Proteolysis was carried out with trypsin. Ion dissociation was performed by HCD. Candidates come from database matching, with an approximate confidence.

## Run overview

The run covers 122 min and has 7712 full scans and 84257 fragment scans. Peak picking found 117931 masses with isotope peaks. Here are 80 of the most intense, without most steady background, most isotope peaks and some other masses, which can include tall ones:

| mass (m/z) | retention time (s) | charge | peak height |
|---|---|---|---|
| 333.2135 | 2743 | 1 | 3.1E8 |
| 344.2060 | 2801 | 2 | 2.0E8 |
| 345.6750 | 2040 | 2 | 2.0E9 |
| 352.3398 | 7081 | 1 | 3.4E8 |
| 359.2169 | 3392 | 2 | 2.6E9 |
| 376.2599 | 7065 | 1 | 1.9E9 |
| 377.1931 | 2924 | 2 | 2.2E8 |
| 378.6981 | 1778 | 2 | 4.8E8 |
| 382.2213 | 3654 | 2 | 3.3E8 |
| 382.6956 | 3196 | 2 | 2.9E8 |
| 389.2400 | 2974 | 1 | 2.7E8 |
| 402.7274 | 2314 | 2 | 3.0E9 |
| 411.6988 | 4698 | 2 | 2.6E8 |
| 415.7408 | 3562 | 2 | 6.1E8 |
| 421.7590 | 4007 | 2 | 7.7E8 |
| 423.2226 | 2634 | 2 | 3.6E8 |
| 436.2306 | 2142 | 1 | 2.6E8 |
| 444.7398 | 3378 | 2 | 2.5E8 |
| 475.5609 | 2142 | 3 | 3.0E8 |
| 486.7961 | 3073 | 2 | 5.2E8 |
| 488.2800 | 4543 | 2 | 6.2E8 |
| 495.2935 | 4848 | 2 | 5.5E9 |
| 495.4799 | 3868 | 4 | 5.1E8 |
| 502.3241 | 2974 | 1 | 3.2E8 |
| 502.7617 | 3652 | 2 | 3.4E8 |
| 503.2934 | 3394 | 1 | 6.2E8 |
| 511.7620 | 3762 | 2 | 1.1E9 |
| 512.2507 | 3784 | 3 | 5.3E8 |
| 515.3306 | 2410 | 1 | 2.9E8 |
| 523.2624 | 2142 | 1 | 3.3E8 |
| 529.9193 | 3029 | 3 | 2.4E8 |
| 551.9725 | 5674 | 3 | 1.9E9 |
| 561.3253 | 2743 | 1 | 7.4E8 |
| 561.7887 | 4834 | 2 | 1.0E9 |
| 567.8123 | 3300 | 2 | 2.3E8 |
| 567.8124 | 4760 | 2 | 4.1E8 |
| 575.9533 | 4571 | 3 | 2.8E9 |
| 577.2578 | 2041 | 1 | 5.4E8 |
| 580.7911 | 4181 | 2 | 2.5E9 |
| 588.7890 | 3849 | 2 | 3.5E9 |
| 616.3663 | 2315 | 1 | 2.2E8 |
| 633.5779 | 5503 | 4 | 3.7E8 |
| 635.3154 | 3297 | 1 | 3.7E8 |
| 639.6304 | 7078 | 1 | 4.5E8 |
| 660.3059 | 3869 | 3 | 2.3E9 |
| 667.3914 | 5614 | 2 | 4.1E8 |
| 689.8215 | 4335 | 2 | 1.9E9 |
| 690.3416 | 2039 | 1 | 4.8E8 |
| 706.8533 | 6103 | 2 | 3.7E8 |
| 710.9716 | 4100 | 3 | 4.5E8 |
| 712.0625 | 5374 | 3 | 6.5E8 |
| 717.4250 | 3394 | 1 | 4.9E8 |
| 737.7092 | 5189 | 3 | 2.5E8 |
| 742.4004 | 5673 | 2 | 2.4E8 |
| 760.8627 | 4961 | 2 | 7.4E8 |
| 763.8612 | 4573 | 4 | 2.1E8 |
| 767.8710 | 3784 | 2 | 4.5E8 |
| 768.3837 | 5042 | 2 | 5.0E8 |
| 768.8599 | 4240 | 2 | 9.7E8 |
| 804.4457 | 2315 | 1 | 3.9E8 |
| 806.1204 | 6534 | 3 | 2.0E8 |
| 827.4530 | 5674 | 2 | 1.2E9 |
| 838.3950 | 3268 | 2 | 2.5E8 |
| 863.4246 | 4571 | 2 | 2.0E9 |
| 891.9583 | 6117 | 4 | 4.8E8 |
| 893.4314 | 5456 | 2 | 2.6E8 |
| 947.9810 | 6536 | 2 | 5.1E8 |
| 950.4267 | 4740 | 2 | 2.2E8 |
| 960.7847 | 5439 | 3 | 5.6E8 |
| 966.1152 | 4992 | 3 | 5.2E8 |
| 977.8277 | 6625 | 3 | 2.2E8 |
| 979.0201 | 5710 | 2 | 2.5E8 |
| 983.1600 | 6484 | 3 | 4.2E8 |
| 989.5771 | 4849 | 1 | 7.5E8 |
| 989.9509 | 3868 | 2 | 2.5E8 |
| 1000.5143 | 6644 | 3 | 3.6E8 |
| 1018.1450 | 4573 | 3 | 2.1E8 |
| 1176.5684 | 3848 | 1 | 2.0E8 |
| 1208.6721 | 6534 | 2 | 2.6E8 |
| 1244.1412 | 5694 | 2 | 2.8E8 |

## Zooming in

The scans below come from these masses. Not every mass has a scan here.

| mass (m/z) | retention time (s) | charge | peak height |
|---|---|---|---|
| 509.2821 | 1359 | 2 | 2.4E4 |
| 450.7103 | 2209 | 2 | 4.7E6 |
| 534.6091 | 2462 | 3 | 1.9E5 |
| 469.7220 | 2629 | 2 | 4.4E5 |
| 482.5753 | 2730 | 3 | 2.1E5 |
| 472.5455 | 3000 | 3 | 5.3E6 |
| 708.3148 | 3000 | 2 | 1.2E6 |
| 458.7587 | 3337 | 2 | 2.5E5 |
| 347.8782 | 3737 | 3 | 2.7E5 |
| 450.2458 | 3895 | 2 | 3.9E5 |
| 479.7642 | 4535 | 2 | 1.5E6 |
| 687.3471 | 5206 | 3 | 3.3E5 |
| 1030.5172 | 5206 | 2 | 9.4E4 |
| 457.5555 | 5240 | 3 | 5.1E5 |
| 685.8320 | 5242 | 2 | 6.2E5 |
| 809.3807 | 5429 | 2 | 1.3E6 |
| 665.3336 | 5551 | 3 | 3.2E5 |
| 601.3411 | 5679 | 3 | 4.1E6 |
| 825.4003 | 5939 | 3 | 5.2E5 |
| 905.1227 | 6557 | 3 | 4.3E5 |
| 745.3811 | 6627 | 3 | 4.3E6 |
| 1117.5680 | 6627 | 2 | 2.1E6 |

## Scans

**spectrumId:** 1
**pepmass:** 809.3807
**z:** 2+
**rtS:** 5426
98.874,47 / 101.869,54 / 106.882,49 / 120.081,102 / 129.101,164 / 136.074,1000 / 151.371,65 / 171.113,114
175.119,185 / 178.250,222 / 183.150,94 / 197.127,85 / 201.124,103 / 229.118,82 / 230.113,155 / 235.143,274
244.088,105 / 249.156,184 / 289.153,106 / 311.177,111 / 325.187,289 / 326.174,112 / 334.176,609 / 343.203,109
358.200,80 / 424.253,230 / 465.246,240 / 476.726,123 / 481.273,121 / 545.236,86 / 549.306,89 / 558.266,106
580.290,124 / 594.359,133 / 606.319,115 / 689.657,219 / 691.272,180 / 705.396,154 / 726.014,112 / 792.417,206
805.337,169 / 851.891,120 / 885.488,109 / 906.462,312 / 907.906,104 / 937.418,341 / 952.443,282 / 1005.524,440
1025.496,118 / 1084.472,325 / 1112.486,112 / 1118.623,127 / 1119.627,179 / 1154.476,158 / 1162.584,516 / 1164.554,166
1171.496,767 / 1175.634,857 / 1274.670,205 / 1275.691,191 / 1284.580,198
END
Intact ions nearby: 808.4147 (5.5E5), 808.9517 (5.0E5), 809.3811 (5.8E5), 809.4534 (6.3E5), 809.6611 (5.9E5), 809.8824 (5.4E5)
Putative peptide: IGYLSFDQNDGNFK
How sure: 0.90
Fragment matches: imm. F (120.081) | y1-18 (129.101) | imm. Y (136.074) | b2 (171.113) | b3 (334.176) | y4 (465.246) | y7-17 (805.337) | y9 (1084.472) | y10-17 (1154.476) | y10 (1171.496) | y11 (1284.580)
Apparently also in the isolation window: GALTVGIVNSVGSSISR (2+), giving y1 (175.119) | y6 (606.319) | y8 (792.417) | y9 (906.462) | y11 (1118.623) | y12 (1175.634)

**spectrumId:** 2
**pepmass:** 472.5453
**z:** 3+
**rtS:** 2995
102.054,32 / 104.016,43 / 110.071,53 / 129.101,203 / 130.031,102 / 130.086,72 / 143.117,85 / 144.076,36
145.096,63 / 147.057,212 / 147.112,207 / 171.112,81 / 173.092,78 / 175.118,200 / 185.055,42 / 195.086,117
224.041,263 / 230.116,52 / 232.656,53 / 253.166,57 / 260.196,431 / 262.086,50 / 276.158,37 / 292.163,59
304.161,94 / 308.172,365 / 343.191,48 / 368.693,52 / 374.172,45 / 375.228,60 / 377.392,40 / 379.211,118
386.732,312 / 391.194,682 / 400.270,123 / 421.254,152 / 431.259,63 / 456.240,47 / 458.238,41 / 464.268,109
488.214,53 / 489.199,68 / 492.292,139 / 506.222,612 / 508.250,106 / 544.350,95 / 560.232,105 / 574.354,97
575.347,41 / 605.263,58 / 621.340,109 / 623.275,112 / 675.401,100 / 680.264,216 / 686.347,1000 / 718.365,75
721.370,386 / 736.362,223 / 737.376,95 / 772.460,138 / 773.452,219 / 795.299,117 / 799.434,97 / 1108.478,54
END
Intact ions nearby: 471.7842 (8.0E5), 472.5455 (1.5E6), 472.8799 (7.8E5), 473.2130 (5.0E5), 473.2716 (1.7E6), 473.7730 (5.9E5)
Putative peptide: IGHLAEDC[+71.0371]DSER
How sure: 0.90
Fragment matches: imm. E (102.054) | imm. H (110.071) | a2 (143.117) | b2 (171.112) | y1 (175.118) | y2 (304.161) | b3 (308.172) | y3-17 (374.172) | int. GHLA (379.211) | y3 (391.194) | b4 (421.254) | y4-18 (488.214) | y4-17 (489.199) | b5 (492.292) | y4 (506.222) | b6 (621.340) | y5 (680.264) | b7-18 (718.365) | b7 (736.362) | y6 (795.299) | y9 (1108.478)

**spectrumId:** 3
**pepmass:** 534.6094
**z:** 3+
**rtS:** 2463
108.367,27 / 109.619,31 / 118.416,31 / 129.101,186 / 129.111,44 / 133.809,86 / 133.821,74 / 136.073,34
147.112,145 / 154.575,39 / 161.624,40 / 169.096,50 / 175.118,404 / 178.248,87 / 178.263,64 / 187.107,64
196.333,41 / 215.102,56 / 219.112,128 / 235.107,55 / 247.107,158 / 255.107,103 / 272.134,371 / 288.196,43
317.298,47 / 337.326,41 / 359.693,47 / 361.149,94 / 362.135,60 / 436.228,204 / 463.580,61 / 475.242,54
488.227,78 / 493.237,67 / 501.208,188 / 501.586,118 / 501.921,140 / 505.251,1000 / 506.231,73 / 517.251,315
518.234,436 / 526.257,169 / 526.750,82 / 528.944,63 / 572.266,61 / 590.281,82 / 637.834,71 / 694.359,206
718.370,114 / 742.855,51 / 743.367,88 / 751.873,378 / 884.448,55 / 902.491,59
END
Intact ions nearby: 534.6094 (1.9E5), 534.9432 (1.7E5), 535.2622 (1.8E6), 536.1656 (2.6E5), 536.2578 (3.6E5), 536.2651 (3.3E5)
Putative peptide: VDNDKQALKDEAQK
How sure: 0.99
Fragment matches: y1-18 (129.101) | y1 (147.112) | a2 (187.107) | b2 (215.102) | y6(2+) (359.693) | y13(3+) (501.586) | y13(3+) iso1 (501.921) | b5 (572.266) | y5 (590.281) | y12(2+) (694.359) | y6 (718.370) | y13-17(2+) (743.367) | y13(2+) (751.873) | b8 (884.448) | y8 (902.491)

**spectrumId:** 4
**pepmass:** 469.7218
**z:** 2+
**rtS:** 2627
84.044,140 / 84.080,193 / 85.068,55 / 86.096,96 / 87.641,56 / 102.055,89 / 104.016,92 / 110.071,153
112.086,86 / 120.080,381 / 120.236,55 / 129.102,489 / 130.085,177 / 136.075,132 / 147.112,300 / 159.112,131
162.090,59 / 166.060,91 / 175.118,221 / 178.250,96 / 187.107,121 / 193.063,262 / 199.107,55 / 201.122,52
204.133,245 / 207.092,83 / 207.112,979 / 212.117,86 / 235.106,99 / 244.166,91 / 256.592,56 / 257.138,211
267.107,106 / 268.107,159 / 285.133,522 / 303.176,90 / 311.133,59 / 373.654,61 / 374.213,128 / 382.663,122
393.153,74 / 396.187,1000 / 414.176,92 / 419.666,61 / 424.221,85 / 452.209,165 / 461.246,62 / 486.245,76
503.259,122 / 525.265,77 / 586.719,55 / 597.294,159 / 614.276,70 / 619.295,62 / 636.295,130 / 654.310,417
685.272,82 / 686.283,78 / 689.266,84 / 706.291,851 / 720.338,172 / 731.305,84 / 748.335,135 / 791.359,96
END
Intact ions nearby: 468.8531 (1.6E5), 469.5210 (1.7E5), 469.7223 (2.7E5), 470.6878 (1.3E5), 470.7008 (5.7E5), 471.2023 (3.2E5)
Putative peptide: FHETGYGK
How sure: 0.99
Fragment matches: imm. E-18 (84.044) | imm. K-17 (84.080) | imm. E (102.055) | imm. H (110.071) | imm. F (120.080) | y1-18 (129.102) | y1-17 (130.085) | imm. Y (136.075) | y1 (147.112) | y2-17 (187.107) | y2 (204.133) | a2 (257.138) | b2 (285.133) | y7(2+) (396.187) | b3 (414.176) | y4 (424.221) | y5 (525.265) | y6-18 (636.295) | y6 (654.310) | y7 (791.359)

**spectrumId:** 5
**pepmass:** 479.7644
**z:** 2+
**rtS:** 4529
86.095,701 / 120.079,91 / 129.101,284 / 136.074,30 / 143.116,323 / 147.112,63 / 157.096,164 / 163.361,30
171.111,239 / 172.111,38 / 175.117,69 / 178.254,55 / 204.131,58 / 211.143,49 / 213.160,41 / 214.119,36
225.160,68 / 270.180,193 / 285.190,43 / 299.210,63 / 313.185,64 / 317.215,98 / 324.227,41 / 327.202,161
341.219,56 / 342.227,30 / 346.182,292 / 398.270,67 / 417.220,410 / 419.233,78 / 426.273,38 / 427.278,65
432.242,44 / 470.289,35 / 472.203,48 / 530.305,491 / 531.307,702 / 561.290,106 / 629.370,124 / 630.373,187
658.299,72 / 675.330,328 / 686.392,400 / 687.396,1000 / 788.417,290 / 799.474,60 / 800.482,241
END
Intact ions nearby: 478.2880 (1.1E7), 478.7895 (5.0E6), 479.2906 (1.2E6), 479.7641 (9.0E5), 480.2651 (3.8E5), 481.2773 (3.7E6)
Putative peptide: GLLNEDLGK
How sure: 0.99
Fragment matches: imm. L/I (86.095) | y1-18 (129.101) | a2 (143.116) | y1 (147.112) | b2 (171.111) | y2 (204.131) | y3 (317.215) | y4 (432.242) | int. LNED (472.203) | y5 (561.290) | y6-17 (658.299) | y6 (675.330) | y7 (788.417)

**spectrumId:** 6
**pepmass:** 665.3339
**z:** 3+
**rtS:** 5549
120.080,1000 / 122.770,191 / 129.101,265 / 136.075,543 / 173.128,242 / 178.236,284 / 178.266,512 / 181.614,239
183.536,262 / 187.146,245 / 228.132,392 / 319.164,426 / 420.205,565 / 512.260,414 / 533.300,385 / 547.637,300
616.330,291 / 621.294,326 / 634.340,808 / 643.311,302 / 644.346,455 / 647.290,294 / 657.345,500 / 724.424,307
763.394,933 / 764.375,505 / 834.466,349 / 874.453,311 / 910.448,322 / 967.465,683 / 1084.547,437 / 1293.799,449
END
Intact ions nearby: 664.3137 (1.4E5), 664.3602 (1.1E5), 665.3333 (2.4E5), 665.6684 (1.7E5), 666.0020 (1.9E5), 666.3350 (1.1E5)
Putative peptide: VQFHVLSDTGFETLTGDK
How sure: 0.99
Fragment matches: imm. F (120.080) | y1-18 (129.101) | b2 (228.132) | y3 (319.164) | y4 (420.205) | b4 (512.260) | y5 (533.300) | y6-18 (616.330) | y6 (634.340) | b6 (724.424) | y7 (763.394) | y8 (910.448) | y9 (967.465) | b10 (1084.547)

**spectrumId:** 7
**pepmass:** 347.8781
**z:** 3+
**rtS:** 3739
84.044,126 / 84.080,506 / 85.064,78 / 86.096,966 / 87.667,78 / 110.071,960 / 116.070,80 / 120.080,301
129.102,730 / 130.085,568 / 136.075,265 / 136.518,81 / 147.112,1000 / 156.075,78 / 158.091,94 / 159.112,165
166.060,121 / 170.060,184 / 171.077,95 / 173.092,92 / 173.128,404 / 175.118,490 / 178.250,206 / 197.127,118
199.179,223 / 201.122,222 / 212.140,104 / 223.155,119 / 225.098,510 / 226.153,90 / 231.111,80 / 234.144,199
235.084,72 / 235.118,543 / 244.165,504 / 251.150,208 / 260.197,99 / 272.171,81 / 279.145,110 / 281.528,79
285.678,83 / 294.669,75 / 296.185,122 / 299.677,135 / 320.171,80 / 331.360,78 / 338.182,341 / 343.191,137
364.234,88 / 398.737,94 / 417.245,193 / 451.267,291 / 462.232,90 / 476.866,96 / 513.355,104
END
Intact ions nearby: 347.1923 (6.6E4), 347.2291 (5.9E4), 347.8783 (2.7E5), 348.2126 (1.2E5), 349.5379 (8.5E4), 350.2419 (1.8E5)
Putative peptide: SHLIPHLPK
How sure: 0.99
Fragment matches: imm. K-17 (84.080) | imm. L/I (86.096) | imm. H (110.071) | y1-18 (129.102) | y1-17 (130.085) | y1 (147.112) | int. HL-28 (223.155) | b2 (225.098) | y2-18 (226.153) | int. PH (235.118) | y2 (244.165) | int. HL (251.150) | y5(2+) (296.185) | b3-18 (320.171) | b3 (338.182) | b6(2+) (343.191) | int. HLI (364.234) | b4 (451.267)

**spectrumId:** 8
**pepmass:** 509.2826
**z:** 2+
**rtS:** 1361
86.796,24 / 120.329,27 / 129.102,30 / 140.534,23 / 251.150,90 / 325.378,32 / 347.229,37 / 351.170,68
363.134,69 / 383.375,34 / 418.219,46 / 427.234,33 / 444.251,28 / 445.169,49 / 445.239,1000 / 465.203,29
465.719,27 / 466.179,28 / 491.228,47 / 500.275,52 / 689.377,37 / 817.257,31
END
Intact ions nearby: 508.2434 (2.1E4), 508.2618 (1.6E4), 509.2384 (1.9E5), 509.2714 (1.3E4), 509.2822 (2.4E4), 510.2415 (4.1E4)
Putative peptide: unknown

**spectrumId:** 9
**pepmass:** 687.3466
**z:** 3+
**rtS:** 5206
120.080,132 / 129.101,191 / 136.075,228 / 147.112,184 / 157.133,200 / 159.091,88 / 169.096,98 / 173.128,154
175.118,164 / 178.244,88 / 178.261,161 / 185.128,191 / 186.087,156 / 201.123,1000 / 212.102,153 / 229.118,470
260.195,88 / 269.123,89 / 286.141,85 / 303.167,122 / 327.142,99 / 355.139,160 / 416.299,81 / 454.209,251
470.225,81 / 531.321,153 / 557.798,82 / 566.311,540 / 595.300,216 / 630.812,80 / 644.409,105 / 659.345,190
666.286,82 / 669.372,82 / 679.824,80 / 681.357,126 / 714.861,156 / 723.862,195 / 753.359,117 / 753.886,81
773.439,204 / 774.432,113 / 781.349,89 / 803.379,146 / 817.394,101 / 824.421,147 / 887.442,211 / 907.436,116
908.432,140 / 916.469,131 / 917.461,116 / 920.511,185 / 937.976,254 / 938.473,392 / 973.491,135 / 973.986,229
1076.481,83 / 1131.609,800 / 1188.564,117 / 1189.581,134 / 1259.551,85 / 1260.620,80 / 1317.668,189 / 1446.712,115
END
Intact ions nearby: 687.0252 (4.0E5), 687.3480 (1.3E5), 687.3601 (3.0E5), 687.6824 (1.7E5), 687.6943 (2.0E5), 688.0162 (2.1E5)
Putative peptide: DLGQTVEGEPNFEIDIKR
How sure: 0.99
Fragment matches: imm. F (120.080) | y1 (175.118) | int. GQ (186.087) | a2 (201.123) | int. PN (212.102) | b2 (229.118) | b3 (286.141) | y3 (416.299) | y4 (531.321) | y9-17(2+) (557.798) | y9(2+) (566.311) | y5 (644.409) | y11(2+) (659.345) | precursor-18(3+) (681.357) | y12-18(2+) (714.861) | y12(2+) (723.862) | y6 (773.439) | y16(2+) (916.469) | y7 (920.511) | y9 (1131.609) | y11 (1317.668) | y12 (1446.712)

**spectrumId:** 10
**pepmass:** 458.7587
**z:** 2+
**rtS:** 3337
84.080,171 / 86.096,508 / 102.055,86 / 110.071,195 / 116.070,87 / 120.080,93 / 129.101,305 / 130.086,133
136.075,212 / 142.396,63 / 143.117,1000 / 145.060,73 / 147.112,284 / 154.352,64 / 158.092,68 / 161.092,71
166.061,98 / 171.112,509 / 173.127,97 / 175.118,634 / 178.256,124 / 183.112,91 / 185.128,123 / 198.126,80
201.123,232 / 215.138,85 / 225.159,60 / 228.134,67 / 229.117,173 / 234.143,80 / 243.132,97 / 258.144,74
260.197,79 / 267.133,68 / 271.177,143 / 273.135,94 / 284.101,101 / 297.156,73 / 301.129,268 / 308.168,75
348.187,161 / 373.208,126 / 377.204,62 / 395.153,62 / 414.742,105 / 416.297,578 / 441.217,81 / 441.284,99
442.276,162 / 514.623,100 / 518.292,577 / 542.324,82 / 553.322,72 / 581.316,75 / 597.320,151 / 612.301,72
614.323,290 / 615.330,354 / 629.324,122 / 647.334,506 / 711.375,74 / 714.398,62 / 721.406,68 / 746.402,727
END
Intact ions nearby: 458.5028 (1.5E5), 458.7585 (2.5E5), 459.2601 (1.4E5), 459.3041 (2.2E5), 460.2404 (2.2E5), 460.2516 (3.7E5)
Putative peptide: AVVEGLNSK
How sure: 0.99
Fragment matches: imm. K-17 (84.080) | imm. L/I (86.096) | imm. E (102.055) | y1-18 (129.101) | y1-17 (130.086) | a2 (143.117) | y1 (147.112) | b2 (171.112) | y2 (234.143) | y3 (348.187) | y5 (518.292) | y6-18 (629.324) | y6 (647.334) | y7 (746.402)

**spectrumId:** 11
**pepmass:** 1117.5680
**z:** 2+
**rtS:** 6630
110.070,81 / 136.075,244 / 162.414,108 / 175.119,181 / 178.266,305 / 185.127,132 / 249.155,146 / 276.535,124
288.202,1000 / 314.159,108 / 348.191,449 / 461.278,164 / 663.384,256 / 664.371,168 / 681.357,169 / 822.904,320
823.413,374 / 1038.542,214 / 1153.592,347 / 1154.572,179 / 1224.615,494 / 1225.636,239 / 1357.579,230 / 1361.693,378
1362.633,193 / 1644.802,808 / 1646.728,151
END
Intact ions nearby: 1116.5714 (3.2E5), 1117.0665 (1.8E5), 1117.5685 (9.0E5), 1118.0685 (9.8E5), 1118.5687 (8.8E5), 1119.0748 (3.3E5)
Putative peptide: ALYLEPWHADIFDFIDIR
How sure: 0.99
Fragment matches: imm. H (110.070) | imm. Y (136.075) | y1 (175.119) | b2 (185.127) | y2 (288.202) | b3 (348.191) | b4 (461.278) | y5 (663.384) | y11(2+) (681.357) | y13(2+) (822.904) | y13(2+) iso1 (823.413) | y8 (1038.542) | y9 (1153.592) | y10 (1224.615) | y11 (1361.693) | y13 (1644.802)

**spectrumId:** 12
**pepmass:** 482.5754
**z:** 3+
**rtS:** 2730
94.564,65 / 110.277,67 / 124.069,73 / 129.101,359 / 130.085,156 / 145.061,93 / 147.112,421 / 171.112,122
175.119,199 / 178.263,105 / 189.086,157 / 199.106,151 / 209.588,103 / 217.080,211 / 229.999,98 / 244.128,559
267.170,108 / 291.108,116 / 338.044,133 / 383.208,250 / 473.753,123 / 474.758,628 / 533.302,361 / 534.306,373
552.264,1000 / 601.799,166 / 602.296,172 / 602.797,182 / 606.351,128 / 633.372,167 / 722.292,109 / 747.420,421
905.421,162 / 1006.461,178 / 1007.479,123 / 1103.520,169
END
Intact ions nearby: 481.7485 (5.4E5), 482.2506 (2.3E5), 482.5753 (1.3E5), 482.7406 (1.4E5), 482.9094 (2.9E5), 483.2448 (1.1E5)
Putative peptide: SGVVPTDEQKEEK
How sure: 0.99
Fragment matches: y1-18 (129.101) | y1-17 (130.085) | b2 (145.061) | y1 (147.112) | int. PT-28 (171.112) | int. TD-28 (189.086) | int. PT (199.106) | int. TD (217.080) | b3 (244.128) | y9(2+) (552.264) | y10(2+) (601.799) | y10(2+) iso1 (602.296) | y10(2+) iso2 (602.797) | y7 (905.421) | y8 (1006.461) | y9 (1103.520)

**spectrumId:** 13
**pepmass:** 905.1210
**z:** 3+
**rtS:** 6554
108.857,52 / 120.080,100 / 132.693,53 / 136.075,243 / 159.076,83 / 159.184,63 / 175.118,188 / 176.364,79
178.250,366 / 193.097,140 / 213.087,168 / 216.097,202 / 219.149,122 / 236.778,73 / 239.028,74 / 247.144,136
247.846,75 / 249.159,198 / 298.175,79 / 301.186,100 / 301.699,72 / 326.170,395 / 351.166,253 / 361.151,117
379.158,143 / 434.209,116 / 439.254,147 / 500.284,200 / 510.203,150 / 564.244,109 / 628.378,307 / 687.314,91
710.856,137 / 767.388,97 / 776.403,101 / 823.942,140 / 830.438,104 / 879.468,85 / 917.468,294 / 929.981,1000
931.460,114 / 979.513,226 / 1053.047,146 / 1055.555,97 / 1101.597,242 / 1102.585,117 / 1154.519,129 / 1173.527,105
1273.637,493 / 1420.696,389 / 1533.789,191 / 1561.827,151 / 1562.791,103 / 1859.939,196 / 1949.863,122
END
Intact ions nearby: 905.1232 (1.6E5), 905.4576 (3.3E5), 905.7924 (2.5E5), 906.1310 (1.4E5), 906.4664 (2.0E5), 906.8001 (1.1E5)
Putative peptide: SAGYMVFVPDILFGDAISSDKPIDR
How sure: 0.99
Fragment matches: imm. F (120.080) | imm. Y (136.075) | b2 (159.076) | y1 (175.118) | int. PD (213.087) | b3 (216.097) | int. VF-28 (219.149) | int. VF (247.144) | int. PDI (326.170) | a4 (351.166) | b4-18 (361.151) | b4 (379.158) | int. PDIL (439.254) | y4 (500.284) | b5 (510.203) | y5 (628.378) | y13(2+) (710.856) | y14(2+) (767.388) | y15(2+) (823.942) | y7 (830.438) | y8 (917.468) | y17(2+) (929.981) | y18(2+) (979.513) | y19(2+) (1053.047) | y10 (1101.597) | y20(2+) (1102.585) | y12 (1273.637) | y13 (1420.696) | y14 (1533.789)

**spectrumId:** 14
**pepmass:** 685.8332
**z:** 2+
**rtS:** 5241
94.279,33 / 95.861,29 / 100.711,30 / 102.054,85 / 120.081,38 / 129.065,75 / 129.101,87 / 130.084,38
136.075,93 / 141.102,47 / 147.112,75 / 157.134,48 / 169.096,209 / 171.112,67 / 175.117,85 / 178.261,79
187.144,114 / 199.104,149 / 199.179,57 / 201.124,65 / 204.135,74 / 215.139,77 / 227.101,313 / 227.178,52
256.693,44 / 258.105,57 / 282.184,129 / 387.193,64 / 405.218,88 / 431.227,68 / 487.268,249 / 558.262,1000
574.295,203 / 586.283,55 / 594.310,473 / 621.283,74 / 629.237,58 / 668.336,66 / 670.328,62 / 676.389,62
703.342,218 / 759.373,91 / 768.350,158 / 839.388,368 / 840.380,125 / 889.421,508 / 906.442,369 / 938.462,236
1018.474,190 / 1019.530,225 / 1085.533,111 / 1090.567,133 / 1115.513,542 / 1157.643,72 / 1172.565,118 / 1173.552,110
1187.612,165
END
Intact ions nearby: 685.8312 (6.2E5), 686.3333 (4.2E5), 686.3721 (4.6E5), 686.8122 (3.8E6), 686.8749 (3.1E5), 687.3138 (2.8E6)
Putative peptide: TPSFVAFTDTER
How sure: 0.99
Fragment matches: imm. E (102.054) | imm. F (120.081) | a2 (171.112) | y1 (175.117) | b2 (199.104) | y3-18 (387.193) | y5 (621.283) | y6 (768.350) | y7 (839.388) | y8 (938.462) | y9 (1085.533) | y10 (1172.565)

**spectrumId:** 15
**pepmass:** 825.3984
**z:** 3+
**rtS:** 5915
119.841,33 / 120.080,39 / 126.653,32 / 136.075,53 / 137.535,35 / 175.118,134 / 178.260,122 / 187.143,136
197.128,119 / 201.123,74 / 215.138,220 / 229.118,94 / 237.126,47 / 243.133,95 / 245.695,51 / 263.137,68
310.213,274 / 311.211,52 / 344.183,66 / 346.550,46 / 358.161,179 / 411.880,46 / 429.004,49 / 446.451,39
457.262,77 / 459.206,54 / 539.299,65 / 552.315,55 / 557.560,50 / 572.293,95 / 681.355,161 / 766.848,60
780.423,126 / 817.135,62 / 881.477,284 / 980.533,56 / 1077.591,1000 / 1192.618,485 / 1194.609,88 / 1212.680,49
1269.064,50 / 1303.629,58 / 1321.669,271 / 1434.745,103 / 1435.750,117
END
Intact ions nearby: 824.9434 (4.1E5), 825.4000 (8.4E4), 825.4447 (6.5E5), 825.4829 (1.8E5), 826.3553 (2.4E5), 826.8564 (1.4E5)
Putative peptide: no reliable match

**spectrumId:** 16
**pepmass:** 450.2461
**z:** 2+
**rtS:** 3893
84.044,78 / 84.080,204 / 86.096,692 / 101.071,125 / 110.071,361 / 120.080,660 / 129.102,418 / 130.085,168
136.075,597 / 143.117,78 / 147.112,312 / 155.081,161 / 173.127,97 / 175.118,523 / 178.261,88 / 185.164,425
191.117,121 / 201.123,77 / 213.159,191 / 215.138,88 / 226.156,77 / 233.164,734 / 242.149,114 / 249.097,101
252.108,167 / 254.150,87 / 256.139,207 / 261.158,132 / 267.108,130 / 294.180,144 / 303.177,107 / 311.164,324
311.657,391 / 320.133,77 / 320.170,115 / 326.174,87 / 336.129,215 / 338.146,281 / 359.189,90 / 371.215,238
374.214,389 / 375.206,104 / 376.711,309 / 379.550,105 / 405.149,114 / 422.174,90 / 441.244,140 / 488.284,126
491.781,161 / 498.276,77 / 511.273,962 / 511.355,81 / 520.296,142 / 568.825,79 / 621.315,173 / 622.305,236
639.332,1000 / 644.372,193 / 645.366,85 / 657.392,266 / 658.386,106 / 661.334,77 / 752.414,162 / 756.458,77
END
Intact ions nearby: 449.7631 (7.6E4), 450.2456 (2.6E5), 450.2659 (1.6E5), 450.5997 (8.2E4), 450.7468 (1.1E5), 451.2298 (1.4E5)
Putative peptide: FLQHAQR
How sure: 0.99
Fragment matches: imm. Q-17 (84.044) | imm. L/I (86.096) | imm. Q (101.071) | imm. H (110.071) | imm. F (120.080) | y1 (175.118) | a2 (233.164) | int. LQ (242.149) | y4(2+) (256.139) | b2 (261.158) | y2 (303.177) | y5-17(2+) (311.657) | y5(2+) (320.170) | y3 (374.214) | y6(2+) (376.711) | precursor-18(2+) (441.244) | y4 (511.273) | y5-17 (622.305) | y5 (639.332) | y6 (752.414)

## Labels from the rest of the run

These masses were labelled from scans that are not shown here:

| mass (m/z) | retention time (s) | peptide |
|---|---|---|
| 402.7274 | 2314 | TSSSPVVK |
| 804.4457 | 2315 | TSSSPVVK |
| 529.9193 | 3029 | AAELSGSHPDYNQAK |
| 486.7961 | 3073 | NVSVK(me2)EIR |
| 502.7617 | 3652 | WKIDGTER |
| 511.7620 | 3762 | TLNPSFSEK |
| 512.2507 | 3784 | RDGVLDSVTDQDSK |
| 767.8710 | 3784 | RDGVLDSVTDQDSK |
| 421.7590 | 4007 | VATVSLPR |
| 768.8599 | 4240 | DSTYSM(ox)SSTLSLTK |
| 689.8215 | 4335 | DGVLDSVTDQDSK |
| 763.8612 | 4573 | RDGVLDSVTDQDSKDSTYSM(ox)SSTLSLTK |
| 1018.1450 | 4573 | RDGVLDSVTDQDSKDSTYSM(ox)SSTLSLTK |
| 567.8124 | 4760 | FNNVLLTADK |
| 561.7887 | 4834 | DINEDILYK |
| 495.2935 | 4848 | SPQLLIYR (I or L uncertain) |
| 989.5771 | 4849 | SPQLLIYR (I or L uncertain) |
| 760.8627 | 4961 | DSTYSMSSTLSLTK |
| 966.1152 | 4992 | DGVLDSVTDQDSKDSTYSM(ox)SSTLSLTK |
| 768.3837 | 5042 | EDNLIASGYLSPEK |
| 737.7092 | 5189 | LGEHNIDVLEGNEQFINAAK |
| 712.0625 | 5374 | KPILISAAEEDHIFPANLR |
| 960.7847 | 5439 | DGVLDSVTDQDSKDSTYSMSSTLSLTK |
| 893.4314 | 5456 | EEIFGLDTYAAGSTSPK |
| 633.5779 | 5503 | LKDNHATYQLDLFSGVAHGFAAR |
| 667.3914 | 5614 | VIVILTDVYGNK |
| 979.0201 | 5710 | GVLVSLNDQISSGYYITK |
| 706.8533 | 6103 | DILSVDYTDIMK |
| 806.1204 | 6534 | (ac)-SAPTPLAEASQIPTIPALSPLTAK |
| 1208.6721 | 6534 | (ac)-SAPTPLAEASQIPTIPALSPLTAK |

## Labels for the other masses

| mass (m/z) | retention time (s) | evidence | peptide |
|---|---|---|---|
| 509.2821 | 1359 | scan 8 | not assigned |
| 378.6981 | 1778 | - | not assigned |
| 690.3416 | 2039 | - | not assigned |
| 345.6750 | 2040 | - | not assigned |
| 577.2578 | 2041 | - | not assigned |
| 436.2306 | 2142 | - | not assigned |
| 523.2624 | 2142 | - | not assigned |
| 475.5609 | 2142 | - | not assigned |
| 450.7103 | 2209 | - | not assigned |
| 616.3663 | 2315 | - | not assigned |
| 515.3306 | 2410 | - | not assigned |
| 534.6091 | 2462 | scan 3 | VDNDKQALKDEAQK |
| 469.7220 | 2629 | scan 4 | FHETGYGK |
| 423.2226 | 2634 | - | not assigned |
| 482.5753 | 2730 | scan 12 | SGVVPTDEQKEEK |
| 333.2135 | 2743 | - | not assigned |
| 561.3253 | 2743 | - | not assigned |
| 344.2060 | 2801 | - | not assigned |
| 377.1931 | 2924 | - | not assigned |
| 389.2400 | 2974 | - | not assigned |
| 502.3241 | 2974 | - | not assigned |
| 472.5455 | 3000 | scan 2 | IGHLAEDC[+71.0371]DSER |
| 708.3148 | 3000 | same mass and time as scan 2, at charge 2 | IGHLAEDC[+71.0371]DSER |
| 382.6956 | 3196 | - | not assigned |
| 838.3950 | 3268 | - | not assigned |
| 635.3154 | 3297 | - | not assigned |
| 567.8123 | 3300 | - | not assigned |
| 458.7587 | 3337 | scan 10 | AVVEGLNSK |
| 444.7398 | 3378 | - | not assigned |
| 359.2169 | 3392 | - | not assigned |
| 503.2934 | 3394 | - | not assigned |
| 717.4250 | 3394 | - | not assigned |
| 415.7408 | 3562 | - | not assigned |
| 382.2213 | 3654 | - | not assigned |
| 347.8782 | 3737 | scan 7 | SHLIPHLPK |
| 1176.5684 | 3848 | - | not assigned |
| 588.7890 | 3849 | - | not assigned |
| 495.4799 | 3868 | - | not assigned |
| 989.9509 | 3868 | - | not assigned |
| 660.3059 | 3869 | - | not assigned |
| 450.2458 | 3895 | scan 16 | FLQHAQR |
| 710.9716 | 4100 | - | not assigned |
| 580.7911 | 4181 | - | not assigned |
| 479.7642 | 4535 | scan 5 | GLLNEDLGK |
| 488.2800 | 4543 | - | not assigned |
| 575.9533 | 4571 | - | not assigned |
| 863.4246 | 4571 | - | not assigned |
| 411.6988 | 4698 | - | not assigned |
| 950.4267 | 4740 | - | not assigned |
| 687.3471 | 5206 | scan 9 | DLGQTVEGEPNFEIDIKR |
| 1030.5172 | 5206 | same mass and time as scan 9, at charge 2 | DLGQTVEGEPNFEIDIKR |
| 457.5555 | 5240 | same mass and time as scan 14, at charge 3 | TPSFVAFTDTER |
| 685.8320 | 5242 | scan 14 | TPSFVAFTDTER |
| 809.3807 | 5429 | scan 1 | IGYLSFDQNDGNFK |
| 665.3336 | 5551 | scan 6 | VQFHVLSDTGFETLTGDK |
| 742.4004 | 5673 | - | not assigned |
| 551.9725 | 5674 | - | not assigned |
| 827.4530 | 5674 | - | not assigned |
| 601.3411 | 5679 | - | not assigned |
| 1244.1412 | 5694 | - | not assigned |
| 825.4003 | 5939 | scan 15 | not assigned |
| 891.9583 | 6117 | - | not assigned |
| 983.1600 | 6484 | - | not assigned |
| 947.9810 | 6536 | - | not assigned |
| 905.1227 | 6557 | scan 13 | SAGYMVFVPDILFGDAISSDKPIDR |
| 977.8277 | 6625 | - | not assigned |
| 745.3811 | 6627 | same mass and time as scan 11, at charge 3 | ALYLEPWHADIFDFIDIR |
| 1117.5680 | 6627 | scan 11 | ALYLEPWHADIFDFIDIR |
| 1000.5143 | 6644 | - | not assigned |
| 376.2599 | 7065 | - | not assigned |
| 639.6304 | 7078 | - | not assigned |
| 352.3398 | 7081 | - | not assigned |